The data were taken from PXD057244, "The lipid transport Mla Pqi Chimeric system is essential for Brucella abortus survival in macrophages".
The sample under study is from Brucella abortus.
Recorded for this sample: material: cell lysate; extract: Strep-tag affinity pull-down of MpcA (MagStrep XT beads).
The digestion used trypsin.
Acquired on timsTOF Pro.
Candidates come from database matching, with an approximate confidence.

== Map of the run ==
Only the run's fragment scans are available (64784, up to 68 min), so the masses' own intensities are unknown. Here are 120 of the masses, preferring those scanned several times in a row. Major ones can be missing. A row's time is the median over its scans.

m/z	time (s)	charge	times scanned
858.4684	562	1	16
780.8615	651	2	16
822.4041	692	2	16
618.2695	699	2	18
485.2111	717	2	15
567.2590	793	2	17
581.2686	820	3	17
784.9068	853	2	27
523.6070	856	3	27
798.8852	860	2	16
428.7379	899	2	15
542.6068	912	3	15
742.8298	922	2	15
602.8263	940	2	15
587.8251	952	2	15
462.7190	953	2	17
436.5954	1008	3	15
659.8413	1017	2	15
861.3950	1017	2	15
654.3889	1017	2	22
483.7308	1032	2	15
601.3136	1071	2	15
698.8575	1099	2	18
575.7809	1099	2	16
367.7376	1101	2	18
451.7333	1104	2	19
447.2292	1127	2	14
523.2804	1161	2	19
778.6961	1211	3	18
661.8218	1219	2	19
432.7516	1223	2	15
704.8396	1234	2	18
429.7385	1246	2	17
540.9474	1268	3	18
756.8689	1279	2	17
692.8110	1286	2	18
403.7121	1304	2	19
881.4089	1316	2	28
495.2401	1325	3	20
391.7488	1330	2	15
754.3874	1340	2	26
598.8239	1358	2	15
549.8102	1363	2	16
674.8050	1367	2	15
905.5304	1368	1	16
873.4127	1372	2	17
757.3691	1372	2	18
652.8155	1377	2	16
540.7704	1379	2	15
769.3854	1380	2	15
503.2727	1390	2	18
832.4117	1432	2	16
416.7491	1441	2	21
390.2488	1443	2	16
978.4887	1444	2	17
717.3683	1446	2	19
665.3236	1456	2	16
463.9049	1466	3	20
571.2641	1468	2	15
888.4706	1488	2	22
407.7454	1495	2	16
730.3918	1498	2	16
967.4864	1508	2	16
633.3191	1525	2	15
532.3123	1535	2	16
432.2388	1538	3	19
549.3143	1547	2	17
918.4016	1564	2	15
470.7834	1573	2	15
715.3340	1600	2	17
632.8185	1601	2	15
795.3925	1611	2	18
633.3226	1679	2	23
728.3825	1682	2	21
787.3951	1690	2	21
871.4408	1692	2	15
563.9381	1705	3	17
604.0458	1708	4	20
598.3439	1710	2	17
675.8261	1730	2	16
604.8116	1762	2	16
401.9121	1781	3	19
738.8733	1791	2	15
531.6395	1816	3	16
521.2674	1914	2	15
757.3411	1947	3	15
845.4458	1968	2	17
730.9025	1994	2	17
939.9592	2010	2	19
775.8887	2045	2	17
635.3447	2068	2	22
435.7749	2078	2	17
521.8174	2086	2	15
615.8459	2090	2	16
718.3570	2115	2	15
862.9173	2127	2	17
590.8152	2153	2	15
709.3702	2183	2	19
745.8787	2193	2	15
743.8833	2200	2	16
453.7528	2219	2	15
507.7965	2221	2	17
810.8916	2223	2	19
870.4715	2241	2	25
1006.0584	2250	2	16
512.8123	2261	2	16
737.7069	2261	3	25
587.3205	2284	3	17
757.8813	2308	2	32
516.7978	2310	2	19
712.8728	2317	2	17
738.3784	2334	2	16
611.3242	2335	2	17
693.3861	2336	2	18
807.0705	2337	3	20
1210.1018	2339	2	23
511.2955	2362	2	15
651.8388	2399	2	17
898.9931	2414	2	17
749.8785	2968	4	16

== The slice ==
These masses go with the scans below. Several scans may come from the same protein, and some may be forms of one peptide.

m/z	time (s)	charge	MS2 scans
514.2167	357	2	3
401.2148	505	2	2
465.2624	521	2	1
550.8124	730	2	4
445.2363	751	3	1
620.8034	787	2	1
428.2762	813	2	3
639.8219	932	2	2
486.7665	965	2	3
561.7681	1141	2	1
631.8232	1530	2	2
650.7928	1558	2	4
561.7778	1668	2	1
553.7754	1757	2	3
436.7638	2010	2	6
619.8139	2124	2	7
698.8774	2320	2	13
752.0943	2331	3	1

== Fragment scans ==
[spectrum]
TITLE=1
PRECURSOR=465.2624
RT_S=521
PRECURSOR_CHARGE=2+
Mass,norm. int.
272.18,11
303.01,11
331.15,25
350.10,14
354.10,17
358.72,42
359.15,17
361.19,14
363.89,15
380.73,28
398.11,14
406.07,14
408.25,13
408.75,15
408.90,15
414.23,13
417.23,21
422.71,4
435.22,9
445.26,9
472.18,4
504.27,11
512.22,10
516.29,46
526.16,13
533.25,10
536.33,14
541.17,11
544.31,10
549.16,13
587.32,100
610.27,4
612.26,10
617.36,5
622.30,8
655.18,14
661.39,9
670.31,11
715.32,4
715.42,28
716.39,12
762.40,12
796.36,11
Peak labels: y4 (445.26), y5 (516.29), y6 (587.32), y7 (715.42), b4 (414.23)
Rank 1: DVKAAGVNR - 0.99
Protein: Peptidyl-prolyl cis-trans isomerase, hypothetical (BruAb1_0703, Q57E56)

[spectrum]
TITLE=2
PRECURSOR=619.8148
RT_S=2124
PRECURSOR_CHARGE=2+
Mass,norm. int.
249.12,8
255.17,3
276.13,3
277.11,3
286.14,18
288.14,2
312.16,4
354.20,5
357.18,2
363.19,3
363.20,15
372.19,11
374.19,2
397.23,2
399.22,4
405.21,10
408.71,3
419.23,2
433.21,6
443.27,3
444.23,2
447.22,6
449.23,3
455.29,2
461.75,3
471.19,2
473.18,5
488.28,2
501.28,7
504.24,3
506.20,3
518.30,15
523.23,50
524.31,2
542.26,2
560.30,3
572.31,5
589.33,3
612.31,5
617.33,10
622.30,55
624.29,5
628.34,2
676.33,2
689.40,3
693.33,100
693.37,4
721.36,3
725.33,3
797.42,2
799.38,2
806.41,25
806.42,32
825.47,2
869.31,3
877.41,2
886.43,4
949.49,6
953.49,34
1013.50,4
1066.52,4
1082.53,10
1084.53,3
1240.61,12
Peak labels: y3 (363.20), y4 (523.23), y5 (622.30), y6 (693.33), y7 (806.41), y8 (953.49), y9 (1082.53), b3 (286.14), b4 (433.21), b6 (617.33), a4 (405.21), a6 (589.33), internal LAVC[+57.0215] (444.23)
Rank 1: GVEFLAVC[+57.0215]STR - 0.99
Protein: Peptidyl-prolyl cis-trans isomerase, hypothetical (BruAb1_0703, Q57E56)

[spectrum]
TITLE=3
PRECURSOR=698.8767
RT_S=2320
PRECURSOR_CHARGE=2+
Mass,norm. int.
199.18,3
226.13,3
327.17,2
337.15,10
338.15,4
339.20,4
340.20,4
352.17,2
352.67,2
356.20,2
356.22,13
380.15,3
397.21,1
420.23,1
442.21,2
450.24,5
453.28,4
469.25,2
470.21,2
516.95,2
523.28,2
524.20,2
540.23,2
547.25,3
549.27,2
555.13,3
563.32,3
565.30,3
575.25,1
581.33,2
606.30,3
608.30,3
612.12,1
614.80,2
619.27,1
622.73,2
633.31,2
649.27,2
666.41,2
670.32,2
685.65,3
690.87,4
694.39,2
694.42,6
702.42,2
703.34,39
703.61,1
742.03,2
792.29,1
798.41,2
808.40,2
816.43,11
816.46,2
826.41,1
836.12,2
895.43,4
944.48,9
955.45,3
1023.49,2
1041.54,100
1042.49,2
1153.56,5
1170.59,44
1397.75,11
Peak labels: y3 (420.23), y4 (549.27), y5 (606.30), y6 (703.34), y6(2+) (352.17), y7 (816.43), y8 (944.48), y9 (1041.54), y10 (1170.59), b3 (356.22), b4 (453.28), b5 (581.33), b6 (694.42), y7-H2O (798.41), y10-NH3 (1153.56), b5-H2O (563.32), a2 (199.18), internal PQL (339.20), internal LPGE (397.21), internal PGEW (470.21)
Rank 1: IIEPQLPGEWSK - 0.99
Protein: Peptidyl-prolyl cis-trans isomerase, hypothetical (BruAb1_0703, Q57E56)

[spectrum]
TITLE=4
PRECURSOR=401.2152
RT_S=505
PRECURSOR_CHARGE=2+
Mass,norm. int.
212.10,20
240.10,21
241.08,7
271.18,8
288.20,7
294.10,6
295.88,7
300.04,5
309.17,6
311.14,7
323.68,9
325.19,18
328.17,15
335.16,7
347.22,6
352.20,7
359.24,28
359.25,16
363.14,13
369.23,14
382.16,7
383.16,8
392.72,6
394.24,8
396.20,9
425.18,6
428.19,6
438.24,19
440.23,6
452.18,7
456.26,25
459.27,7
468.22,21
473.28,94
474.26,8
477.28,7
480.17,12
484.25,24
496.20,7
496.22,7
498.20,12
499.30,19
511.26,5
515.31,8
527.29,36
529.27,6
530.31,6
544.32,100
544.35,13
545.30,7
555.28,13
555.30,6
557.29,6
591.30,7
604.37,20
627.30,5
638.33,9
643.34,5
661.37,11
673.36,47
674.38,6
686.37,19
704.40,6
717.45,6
Peak labels: y2 (288.20), y3 (359.24), y4 (473.28), y5 (544.32), y6 (673.36), b6 (627.30), y2-NH3 (271.18), y4-NH3 (456.26), y5-NH3 (527.29), b2-H2O (240.10), b2-NH3 (241.08), b4-H2O (425.18), b5-H2O (496.22)
Rank 1: QEANALR - 0.99
Protein: Peptidyl-prolyl cis-trans isomerase, hypothetical (BruAb1_0703, Q57E56)

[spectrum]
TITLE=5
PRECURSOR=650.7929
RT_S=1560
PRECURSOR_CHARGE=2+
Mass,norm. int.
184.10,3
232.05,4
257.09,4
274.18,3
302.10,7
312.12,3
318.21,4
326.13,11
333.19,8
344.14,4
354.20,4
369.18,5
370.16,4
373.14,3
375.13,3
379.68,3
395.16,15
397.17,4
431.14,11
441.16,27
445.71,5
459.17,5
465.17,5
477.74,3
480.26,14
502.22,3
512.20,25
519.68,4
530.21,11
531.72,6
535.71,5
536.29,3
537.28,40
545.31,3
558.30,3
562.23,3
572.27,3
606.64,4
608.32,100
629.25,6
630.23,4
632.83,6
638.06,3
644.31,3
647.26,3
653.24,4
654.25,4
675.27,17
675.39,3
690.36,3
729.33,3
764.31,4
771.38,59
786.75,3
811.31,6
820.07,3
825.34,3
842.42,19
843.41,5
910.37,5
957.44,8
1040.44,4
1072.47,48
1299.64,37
Peak labels: y3 (333.19), y4 (480.26), y5 (537.28), y6 (608.32), y7 (771.38), y8 (842.42), y9 (957.44), y10 (1072.47), b3 (344.14), b4 (459.17), b5 (530.21), b7 (764.31), b3-H2O (326.13), b4-H2O (441.16), b5-H2O (512.20), b6-H2O (675.27), a5 (502.22), internal DDA (302.10)
Rank 1: EVDDAYAGFASR - 0.99
Protein: Peptidyl-prolyl cis-trans isomerase, hypothetical (BruAb1_0703, Q57E56)

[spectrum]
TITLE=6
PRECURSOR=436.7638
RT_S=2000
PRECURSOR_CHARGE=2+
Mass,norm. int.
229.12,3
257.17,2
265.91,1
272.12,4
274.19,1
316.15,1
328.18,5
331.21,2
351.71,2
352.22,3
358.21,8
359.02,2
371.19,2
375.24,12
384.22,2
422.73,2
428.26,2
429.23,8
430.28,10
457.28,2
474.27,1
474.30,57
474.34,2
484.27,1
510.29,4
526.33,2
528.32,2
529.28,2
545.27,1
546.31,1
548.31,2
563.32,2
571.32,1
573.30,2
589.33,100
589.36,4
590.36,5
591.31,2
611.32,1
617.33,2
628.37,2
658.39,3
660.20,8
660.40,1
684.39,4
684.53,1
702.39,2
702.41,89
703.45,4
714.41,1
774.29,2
Peak labels: y2 (274.19), y3 (375.24), y4 (474.30), y5 (589.33), y6 (702.41), y6(2+) (351.71), y2-NH3 (257.17), y3-NH3 (358.21), y4-NH3 (457.28), y5-H2O (571.32), internal LD (229.12), internal DVT (316.15), internal LDV (328.18), internal LDVT (429.23)
Rank 1: GILDVTVR - 0.99
Protein: Peptidyl-prolyl cis-trans isomerase, hypothetical (BruAb1_0703, Q57E56)

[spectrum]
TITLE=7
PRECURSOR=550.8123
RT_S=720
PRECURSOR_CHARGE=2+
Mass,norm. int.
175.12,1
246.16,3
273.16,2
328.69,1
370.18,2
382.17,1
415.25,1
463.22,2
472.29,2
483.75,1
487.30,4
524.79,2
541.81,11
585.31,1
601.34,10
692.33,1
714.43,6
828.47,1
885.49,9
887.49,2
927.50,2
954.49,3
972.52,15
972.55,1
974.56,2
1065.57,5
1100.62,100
Peak labels: y2 (246.16), y4 (487.30), y5 (601.34), y6 (714.43), y7 (828.47), y8 (885.49), y9 (972.52), b3 (273.16), prec-H2O(2+) (541.81), prec (1100.62)
Rank 1: KSGNLNQLAR - 0.99
Protein: Peptidyl-prolyl cis-trans isomerase, hypothetical (BruAb1_0703, Q57E56)

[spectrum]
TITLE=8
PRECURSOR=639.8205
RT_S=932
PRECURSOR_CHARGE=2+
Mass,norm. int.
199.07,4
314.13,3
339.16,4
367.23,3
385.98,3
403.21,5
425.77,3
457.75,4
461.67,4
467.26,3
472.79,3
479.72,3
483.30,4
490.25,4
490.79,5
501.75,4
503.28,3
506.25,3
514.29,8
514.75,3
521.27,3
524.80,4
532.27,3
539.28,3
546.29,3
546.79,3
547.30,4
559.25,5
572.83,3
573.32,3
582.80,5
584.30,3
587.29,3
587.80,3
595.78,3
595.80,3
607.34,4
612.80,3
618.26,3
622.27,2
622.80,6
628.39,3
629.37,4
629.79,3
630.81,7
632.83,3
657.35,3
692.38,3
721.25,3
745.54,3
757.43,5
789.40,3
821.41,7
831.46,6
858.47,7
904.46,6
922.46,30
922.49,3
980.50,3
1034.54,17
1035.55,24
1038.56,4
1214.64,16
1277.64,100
Peak labels: y5 (692.38), y6 (821.41), y7 (922.46), y8 (1035.55), y9(2+) (582.80), y7-CH4SO (858.47), y7-H2O (904.46), b3-H2O (339.16), prec-H2O(2+) (630.81)
Rank 1: NELTEEM[+15.9949]LKR - 0.99
Protein: Peptidyl-prolyl cis-trans isomerase, hypothetical (BruAb1_0703, Q57E56)

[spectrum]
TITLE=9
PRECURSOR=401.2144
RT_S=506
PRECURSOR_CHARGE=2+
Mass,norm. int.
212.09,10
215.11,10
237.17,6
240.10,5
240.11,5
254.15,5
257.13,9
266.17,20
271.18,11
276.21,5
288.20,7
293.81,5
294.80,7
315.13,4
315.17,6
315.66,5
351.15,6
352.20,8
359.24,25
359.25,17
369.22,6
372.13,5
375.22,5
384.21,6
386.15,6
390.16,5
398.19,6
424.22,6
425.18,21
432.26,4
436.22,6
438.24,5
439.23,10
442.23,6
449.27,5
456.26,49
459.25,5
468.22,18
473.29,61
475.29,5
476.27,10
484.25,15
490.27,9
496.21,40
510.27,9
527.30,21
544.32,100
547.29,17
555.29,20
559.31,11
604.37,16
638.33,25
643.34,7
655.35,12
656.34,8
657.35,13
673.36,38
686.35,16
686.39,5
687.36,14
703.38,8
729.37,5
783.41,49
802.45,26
The same precursor as scan 4 and at about the same time. Shared peaks include scan 4's y2, y3, y4, y5 and y6.
Peak labels: y2 (288.20), y3 (359.24), y4 (473.29), y5 (544.32), y6 (673.36), y2-NH3 (271.18), y4-NH3 (456.26), y5-NH3 (527.30), y6-H2O (655.35), y6-NH3 (656.34), b2-H2O (240.10), b4-H2O (425.18), b5-H2O (496.21), internal ANA (257.13)
Rank 1: QEANALR - 0.99
Protein: Peptidyl-prolyl cis-trans isomerase, hypothetical (BruAb1_0703, Q57E56)

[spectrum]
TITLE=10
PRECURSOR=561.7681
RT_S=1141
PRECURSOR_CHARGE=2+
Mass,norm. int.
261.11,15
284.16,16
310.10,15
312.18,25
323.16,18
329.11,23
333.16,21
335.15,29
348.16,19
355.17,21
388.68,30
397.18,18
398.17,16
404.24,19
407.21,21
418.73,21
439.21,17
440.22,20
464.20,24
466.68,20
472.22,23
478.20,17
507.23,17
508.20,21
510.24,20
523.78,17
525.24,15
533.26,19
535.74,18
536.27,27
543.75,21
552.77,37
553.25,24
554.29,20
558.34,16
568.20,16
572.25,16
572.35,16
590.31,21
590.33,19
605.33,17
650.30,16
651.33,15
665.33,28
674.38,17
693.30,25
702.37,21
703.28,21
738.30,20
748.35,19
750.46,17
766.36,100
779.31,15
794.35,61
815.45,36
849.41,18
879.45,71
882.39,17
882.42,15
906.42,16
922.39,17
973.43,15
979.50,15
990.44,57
Against scan 8, this peptide measures about 156.10 Da lighter. Moved by the same mass: scan 8's y5 to 536.27 (y4 here), y7 to 766.36 (y6 here), y8 to 879.45 (y7 here).
Peak labels: y4 (536.27), y5 (665.33), y6 (766.36), y7 (879.45), y7(2+) (440.22), y6-CH4SO (702.37), y6-H2O (748.35), y7-CH4SO (815.45), prec-H2O(2+) (552.77), prec-NH3(2+) (553.25)
Rank 1: NELTEEM[+15.9949]LK - 0.90
Protein: Peptidyl-prolyl cis-trans isomerase, hypothetical (BruAb1_0703, Q57E56)

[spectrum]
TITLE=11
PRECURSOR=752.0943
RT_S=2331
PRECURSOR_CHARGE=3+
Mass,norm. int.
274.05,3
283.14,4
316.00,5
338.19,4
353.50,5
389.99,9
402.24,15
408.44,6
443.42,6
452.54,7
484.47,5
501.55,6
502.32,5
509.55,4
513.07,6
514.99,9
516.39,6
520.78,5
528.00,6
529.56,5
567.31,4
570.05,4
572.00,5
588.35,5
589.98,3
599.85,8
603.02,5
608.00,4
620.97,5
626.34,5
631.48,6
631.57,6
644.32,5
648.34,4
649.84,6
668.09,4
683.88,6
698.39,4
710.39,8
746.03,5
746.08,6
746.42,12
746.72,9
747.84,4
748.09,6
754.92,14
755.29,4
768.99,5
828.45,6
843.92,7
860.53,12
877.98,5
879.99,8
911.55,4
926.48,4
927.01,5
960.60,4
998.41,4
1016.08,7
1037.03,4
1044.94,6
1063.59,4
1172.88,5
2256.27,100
Peak labels: y4 (402.24), y8 (860.53), y19(2+) (1063.59), b8 (926.48), b11(2+) (648.34), b16(2+) (927.01), y11-NH3(2+) (599.85), prec-H2O(3+) (746.08), prec-NH3(3+) (746.42)
Rank 1: KPVATEYHLQQVIFVVPASK - 0.90
Protein: Peptidyl-prolyl cis-trans isomerase, hypothetical (BruAb1_0703, Q57E56)

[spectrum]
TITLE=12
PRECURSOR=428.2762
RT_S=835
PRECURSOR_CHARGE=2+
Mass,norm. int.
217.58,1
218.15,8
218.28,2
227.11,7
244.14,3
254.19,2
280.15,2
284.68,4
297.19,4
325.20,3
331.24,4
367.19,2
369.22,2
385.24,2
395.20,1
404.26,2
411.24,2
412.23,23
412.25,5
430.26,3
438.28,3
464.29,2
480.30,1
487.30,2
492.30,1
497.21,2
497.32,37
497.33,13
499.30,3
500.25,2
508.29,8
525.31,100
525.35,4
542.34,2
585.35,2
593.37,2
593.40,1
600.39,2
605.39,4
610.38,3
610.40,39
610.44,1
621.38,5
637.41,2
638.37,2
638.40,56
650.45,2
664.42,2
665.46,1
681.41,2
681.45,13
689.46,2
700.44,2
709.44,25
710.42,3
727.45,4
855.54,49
Peak labels: y2 (218.15), y3 (331.24), b2 (244.14), b4 (412.23), b5 (525.31), b6 (638.40), b7 (709.44), b2-NH3 (227.11), b4-NH3 (395.20), b5-NH3 (508.29), b6-NH3 (621.38), a5 (497.32), a6 (610.40), a7 (681.45), prec (855.54)
Rank 1: RSPALLAK - 0.99
Protein: Peptidyl-prolyl cis-trans isomerase, hypothetical (BruAb1_0703, Q57E56)

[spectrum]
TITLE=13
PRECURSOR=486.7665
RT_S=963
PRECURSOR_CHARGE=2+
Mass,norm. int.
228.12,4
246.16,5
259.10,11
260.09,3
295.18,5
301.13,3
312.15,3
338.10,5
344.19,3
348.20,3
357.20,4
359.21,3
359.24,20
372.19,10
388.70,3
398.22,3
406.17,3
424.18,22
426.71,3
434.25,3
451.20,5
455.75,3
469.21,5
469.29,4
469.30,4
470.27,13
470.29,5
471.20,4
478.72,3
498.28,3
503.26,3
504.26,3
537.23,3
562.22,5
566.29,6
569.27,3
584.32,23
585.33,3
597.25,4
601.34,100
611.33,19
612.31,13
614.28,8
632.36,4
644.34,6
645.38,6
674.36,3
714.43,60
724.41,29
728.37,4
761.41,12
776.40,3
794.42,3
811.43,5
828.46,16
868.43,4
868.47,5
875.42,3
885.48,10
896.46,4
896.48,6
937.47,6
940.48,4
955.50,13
Relative to scan 7, the neutral mass is about 128.09 Da lighter. Recurring here: that scan's y2, y5, y6, y7 and y8.
Peak labels: y2 (246.16), y3 (359.24), y5 (601.34), y6 (714.43), y7 (828.46), y8 (885.48), b3 (259.10), b4 (372.19), b6 (614.28), y4-H2O (469.29), y4-NH3 (470.27), y5-NH3 (584.32), y7-NH3 (811.43), y8-NH3 (868.47), b5-NH3 (469.21), b6-NH3 (597.25), a4 (344.19)
Rank 1: SGNLNQLAR - 0.99
Protein: Peptidyl-prolyl cis-trans isomerase, hypothetical (BruAb1_0703, Q57E56)

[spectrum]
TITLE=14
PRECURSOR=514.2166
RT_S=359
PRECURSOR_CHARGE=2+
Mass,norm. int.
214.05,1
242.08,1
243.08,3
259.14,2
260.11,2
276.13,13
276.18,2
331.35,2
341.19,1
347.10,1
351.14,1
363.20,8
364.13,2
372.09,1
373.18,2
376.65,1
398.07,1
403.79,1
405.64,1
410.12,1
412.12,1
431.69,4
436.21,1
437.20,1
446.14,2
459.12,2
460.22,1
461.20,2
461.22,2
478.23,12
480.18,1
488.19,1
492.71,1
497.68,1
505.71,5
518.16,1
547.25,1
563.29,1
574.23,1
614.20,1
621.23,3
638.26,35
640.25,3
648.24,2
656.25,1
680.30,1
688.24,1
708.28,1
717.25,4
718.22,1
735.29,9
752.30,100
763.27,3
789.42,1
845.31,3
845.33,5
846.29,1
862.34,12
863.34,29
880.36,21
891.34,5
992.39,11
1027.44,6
Peak labels: y3 (363.20), y4 (478.23), y5 (638.26), y6 (752.30), y6(2+) (376.65), y7 (880.36), b2 (276.13), y2-NH3 (259.14), y4-H2O (460.22), y4-NH3 (461.20), y5-NH3 (621.23), y6-NH3 (735.29), y7-H2O (862.34), y7-NH3 (863.34), prec-NH3(2+) (505.71)
Rank 1: FQNC[+57.0215]DSTR - 0.99
Protein: Peptidyl-prolyl cis-trans isomerase, hypothetical (BruAb1_0703, Q57E56)

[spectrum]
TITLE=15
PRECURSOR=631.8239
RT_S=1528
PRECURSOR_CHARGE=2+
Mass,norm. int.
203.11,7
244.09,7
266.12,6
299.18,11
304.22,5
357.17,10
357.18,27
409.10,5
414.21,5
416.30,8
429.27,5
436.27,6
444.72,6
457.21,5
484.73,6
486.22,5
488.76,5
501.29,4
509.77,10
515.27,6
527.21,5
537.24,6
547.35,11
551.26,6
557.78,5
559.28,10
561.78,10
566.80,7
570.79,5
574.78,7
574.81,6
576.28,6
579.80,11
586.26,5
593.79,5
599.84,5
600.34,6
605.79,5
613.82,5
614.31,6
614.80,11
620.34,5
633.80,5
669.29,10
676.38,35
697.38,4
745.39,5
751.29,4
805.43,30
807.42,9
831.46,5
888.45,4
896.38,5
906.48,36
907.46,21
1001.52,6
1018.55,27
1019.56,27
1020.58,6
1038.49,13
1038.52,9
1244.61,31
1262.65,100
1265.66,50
Compared with scan 8, this peptide measures about 15.99 Da lighter. Shifted by that mass, divided by the ion's charge: that scan's y5 to 676.38, y6 to 805.43, y7 to 906.48, y8 to 1019.56, y9(2+) to 574.81.
Peak labels: y3 (416.30), y4 (547.35), y5 (676.38), y6 (805.43), y7 (906.48), y8 (1019.56), y9(2+) (574.81), b2 (244.09), b3 (357.18), y7-H2O (888.45), y8-H2O(2+) (501.29), prec (1262.65)
Rank 1: NELTEEMLKR - 0.99
Protein: Peptidyl-prolyl cis-trans isomerase, hypothetical (BruAb1_0703, Q57E56)

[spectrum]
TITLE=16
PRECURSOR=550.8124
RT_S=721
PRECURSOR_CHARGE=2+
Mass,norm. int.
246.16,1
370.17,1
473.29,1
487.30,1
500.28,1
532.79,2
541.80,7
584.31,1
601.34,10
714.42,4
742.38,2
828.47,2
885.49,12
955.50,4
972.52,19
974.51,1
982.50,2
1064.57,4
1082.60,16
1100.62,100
The same precursor as scan 7 and at about the same time. Recurring here: scan 7's y2, y4, y5, y6, y7, y8 and y9.
Peak labels: y2 (246.16), y4 (487.30), y5 (601.34), y6 (714.42), y7 (828.47), y8 (885.49), y9 (972.52), b5 (500.28), b7 (742.38), y5-NH3 (584.31), y9-NH3 (955.50), b4-NH3 (370.17), prec-H2O(2+) (541.80), prec (1100.62)
Rank 1: KSGNLNQLAR - 0.99
Protein: Peptidyl-prolyl cis-trans isomerase, hypothetical (BruAb1_0703, Q57E56)

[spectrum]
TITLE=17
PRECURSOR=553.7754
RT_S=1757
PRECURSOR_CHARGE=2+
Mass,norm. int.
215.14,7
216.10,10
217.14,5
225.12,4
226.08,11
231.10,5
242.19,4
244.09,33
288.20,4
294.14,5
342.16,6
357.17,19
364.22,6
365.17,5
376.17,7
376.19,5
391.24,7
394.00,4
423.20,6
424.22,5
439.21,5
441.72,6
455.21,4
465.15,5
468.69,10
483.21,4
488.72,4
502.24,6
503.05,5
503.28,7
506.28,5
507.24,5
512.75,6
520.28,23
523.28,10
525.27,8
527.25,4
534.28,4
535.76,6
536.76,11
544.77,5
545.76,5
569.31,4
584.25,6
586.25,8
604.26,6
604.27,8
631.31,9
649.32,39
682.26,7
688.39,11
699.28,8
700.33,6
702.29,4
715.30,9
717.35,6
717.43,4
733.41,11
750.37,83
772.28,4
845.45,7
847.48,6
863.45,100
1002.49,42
Compared with scan 10, the neutral mass is about 15.99 Da lighter. Shifted by that mass: scan 10's y4 to 520.28, y6 to 750.37, y7 to 863.45.
Peak labels: y3 (391.24), y4 (520.28), y5 (649.32), y6 (750.37), y7 (863.45), b2 (244.09), b3 (357.17), y2-H2O (242.19), y5-H2O (631.31), y7-H2O (845.45), b2-H2O (226.08), b6-NH3 (699.28), a2 (216.10), prec-H2O(2+) (544.77), internal LT (215.14), internal TE (231.10)
Rank 1: NELTEEMLK - 0.99
Protein: Peptidyl-prolyl cis-trans isomerase, hypothetical (BruAb1_0703, Q57E56)

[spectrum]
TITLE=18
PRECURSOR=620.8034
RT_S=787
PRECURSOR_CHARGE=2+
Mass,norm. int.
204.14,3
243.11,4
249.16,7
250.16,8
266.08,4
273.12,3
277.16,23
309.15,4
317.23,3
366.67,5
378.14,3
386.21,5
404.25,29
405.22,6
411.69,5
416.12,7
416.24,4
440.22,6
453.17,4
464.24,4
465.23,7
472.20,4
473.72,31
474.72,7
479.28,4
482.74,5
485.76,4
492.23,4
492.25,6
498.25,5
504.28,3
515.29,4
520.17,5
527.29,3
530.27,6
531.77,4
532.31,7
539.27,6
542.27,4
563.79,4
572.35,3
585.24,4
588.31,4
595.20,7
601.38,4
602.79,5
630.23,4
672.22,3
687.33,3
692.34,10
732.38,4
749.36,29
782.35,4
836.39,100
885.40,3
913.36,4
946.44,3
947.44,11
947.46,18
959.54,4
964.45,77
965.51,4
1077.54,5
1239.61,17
Peak labels: y8 (964.45), y8(2+) (482.74), y9 (1077.54), y9(2+) (539.27), b2 (277.16), y8-NH3 (947.44), a2 (249.16)
Rank 1: YIMVQMGWGR - 0.60
Protein: Peptidyl-prolyl cis-trans isomerase, hypothetical (BruAb1_0703, Q57E56), if the peptide is right

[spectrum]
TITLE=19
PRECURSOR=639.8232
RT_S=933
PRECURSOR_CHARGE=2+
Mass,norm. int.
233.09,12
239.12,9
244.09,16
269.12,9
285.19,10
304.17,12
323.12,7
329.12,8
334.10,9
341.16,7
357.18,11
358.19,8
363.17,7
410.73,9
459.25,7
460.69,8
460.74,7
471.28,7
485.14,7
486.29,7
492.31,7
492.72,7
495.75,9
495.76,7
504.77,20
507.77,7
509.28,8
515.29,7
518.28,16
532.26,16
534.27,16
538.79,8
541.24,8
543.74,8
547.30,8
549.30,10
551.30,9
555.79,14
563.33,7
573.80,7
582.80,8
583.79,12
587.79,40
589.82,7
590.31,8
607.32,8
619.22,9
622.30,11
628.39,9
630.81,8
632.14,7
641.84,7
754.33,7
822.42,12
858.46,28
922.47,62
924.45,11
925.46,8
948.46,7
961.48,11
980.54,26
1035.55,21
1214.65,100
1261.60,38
Same precursor as scan 8 and at about the same time. Recurring here: scan 8's y7, y8 and y9(2+).
Peak labels: y4 (563.33), y7 (922.47), y8 (1035.55), y8(2+) (518.28), y9(2+) (582.80), b2 (244.09), b3 (357.18), y7-CH4SO (858.46), y8-H2O(2+) (509.28), y9-H2O(2+) (573.80), prec-H2O(2+) (630.81)
Rank 1: NELTEEM[+15.9949]LKR - 0.90
Protein: Peptidyl-prolyl cis-trans isomerase, hypothetical (BruAb1_0703, Q57E56)

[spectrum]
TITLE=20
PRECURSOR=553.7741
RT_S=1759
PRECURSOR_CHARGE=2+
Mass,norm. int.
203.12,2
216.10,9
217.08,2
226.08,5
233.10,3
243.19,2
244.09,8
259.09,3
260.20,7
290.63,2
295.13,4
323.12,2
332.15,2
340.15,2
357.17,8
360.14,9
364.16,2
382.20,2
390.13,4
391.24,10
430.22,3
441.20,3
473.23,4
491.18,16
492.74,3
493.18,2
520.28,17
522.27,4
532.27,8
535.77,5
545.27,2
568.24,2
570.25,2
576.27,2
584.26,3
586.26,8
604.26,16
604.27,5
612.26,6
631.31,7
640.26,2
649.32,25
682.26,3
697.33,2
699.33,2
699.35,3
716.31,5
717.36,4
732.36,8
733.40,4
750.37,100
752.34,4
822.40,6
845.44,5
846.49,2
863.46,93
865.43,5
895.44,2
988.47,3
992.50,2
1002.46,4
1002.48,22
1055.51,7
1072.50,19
The same precursor as scan 17 and at about the same time. Shared peaks include that scan's b2, b3, y3, y4, y5, y6 and y7.
Peak labels: y2 (260.20), y3 (391.24), y4 (520.28), y5 (649.32), y6 (750.37), y7 (863.46), y8 (992.50), b2 (244.09), b3 (357.17), b6 (716.31), y5-H2O (631.31), y6-H2O (732.36), y7-H2O (845.44), b2-H2O (226.08), b3-NH3 (340.15), b4-NH3 (441.20), b5-NH3 (570.25), a2 (216.10), internal TEE (360.14), internal EEM (390.13), internal ELTE (473.23), internal TEEM (491.18)
Rank 1: NELTEEMLK - 0.99
Protein: Peptidyl-prolyl cis-trans isomerase, hypothetical (BruAb1_0703, Q57E56)

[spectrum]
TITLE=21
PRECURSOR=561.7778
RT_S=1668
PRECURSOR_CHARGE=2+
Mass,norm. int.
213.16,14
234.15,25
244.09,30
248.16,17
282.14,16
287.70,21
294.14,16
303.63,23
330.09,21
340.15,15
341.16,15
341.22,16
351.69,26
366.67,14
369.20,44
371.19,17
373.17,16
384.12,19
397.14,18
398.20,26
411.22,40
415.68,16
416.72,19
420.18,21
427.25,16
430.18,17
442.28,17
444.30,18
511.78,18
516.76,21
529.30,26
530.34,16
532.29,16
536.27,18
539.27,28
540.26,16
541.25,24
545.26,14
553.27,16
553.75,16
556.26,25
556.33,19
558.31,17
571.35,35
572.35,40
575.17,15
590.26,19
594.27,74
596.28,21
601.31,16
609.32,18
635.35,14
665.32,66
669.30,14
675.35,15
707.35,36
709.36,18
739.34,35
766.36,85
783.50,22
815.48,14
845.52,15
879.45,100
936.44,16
The same precursor as scan 10, but 9 min later. Shared peaks include scan 10's y4, y5, y6 and y7.
Peak labels: y4 (536.27), y5 (665.32), y6 (766.36), y7 (879.45), b2 (244.09), b3-NH3 (340.15)
Rank 1: NELTEEM[+15.9949]LK - 0.90
Protein: Peptidyl-prolyl cis-trans isomerase, hypothetical (BruAb1_0703, Q57E56)

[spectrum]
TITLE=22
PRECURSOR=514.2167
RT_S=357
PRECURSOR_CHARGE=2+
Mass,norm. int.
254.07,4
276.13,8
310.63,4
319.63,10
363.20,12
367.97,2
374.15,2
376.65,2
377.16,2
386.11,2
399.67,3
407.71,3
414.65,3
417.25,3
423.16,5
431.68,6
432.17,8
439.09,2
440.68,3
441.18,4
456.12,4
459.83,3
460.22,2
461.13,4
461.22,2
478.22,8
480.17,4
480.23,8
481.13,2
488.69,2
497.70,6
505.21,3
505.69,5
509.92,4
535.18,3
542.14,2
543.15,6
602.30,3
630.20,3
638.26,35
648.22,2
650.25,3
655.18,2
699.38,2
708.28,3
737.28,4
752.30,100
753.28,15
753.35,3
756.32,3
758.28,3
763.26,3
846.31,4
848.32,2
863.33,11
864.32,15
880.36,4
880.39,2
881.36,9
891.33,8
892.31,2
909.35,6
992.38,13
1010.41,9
Same precursor as scan 14 and at about the same time. Recurring here: scan 14's b2, y3, y4, y5, y6, y6(2+) and y7.
Peak labels: y3 (363.20), y4 (478.22), y5 (638.26), y5(2+) (319.63), y6 (752.30), y6(2+) (376.65), y7 (880.36), y7(2+) (440.68), b2 (276.13), y4-H2O (460.22), y5-H2O(2+) (310.63), y7-NH3 (863.33), y7-H2O(2+) (431.68), y7-NH3(2+) (432.17), prec-H2O(2+) (505.21)
Rank 1: FQNC[+57.0215]DSTR - 0.99
Protein: Peptidyl-prolyl cis-trans isomerase, hypothetical (BruAb1_0703, Q57E56)

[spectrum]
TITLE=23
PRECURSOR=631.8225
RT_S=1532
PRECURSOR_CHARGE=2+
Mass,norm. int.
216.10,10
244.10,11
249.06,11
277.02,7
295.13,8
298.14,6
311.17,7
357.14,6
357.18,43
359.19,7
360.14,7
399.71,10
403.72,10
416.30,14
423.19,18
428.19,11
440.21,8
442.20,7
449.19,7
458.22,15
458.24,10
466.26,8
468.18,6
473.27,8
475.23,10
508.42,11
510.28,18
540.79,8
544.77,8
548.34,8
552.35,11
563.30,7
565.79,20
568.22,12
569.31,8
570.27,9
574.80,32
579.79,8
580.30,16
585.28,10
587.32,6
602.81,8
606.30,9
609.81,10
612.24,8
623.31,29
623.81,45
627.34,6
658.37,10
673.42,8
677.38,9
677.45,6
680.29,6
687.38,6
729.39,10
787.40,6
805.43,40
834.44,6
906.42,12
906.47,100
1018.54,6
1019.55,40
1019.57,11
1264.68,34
The same precursor as scan 15 and at about the same time. Shared peaks include that scan's b3, y3, y6, y7, y8 and y9(2+).
Peak labels: y3 (416.30), y6 (805.43), y7 (906.47), y8 (1019.55), y8(2+) (510.28), y9(2+) (574.80), b3 (357.18), b4 (458.22), b9(2+) (544.77), y5-H2O (658.37), y6-H2O (787.40), y9-H2O(2+) (565.79), b4-H2O (440.21), a2 (216.10), prec-NH3(2+) (623.31), internal TEE (360.14), prec-NH3(2+) iso1 (623.81)
Rank 1: NELTEEMLKR - 0.99
Protein: Peptidyl-prolyl cis-trans isomerase, hypothetical (BruAb1_0703, Q57E56)

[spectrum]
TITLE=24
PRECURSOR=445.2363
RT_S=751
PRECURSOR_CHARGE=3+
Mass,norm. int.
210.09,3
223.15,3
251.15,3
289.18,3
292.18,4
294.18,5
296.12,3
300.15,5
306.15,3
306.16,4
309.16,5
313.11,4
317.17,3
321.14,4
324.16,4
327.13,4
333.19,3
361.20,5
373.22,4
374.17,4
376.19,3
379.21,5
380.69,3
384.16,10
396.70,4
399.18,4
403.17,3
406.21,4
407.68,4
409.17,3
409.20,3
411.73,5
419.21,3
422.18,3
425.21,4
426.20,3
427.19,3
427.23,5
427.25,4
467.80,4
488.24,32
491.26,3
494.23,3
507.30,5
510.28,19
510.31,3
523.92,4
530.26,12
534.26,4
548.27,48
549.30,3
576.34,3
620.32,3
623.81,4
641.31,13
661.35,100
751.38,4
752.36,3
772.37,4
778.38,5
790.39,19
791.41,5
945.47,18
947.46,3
Peak labels: -
Rank 1: unassigned

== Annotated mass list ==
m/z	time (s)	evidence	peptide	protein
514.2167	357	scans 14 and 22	FQNC[+57.0215]DSTR	Peptidyl-prolyl cis-trans isomerase, hypothetical (Q57E56)
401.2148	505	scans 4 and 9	QEANALR	Peptidyl-prolyl cis-trans isomerase, hypothetical (Q57E56)
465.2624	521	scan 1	DVKAAGVNR	Peptidyl-prolyl cis-trans isomerase, hypothetical (Q57E56)
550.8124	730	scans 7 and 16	KSGNLNQLAR	Peptidyl-prolyl cis-trans isomerase, hypothetical (Q57E56)
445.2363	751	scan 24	not assigned	-
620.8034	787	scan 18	YIMVQMGWGR (uncertain)	Peptidyl-prolyl cis-trans isomerase, hypothetical (Q57E56), if the peptide is right
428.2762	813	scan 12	RSPALLAK	Peptidyl-prolyl cis-trans isomerase, hypothetical (Q57E56)
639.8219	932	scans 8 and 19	NELTEEM[+15.9949]LKR	Peptidyl-prolyl cis-trans isomerase, hypothetical (Q57E56)
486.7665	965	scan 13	SGNLNQLAR	Peptidyl-prolyl cis-trans isomerase, hypothetical (Q57E56)
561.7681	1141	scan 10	NELTEEM[+15.9949]LK	Peptidyl-prolyl cis-trans isomerase, hypothetical (Q57E56)
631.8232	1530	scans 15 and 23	NELTEEMLKR	Peptidyl-prolyl cis-trans isomerase, hypothetical (Q57E56)
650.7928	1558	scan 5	EVDDAYAGFASR	Peptidyl-prolyl cis-trans isomerase, hypothetical (Q57E56)
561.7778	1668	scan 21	NELTEEM[+15.9949]LK	Peptidyl-prolyl cis-trans isomerase, hypothetical (Q57E56)
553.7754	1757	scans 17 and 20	NELTEEMLK	Peptidyl-prolyl cis-trans isomerase, hypothetical (Q57E56)
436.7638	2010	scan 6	GILDVTVR	Peptidyl-prolyl cis-trans isomerase, hypothetical (Q57E56)
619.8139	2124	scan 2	GVEFLAVC[+57.0215]STR	Peptidyl-prolyl cis-trans isomerase, hypothetical (Q57E56)
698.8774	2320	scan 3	IIEPQLPGEWSK	Peptidyl-prolyl cis-trans isomerase, hypothetical (Q57E56)
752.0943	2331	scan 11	KPVATEYHLQQVIFVVPASK	Peptidyl-prolyl cis-trans isomerase, hypothetical (Q57E56)

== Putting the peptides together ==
- Scans 1, 2, 3, 4, 5, 6, 7, 8, 9, 10, 11, 12, 13, 14, 15, 16, 17, 19, 20, 21, 22 and 23: 13 peptides of Peptidyl-prolyl cis-trans isomerase, hypothetical (BruAb1_0703, Q57E56). These scans cover residues 62-81, 95-106, 168-195, 198-204, 207-214, 219-226, 231-251 and 261-271 of its 318 residues. Scan 18 may belong here too.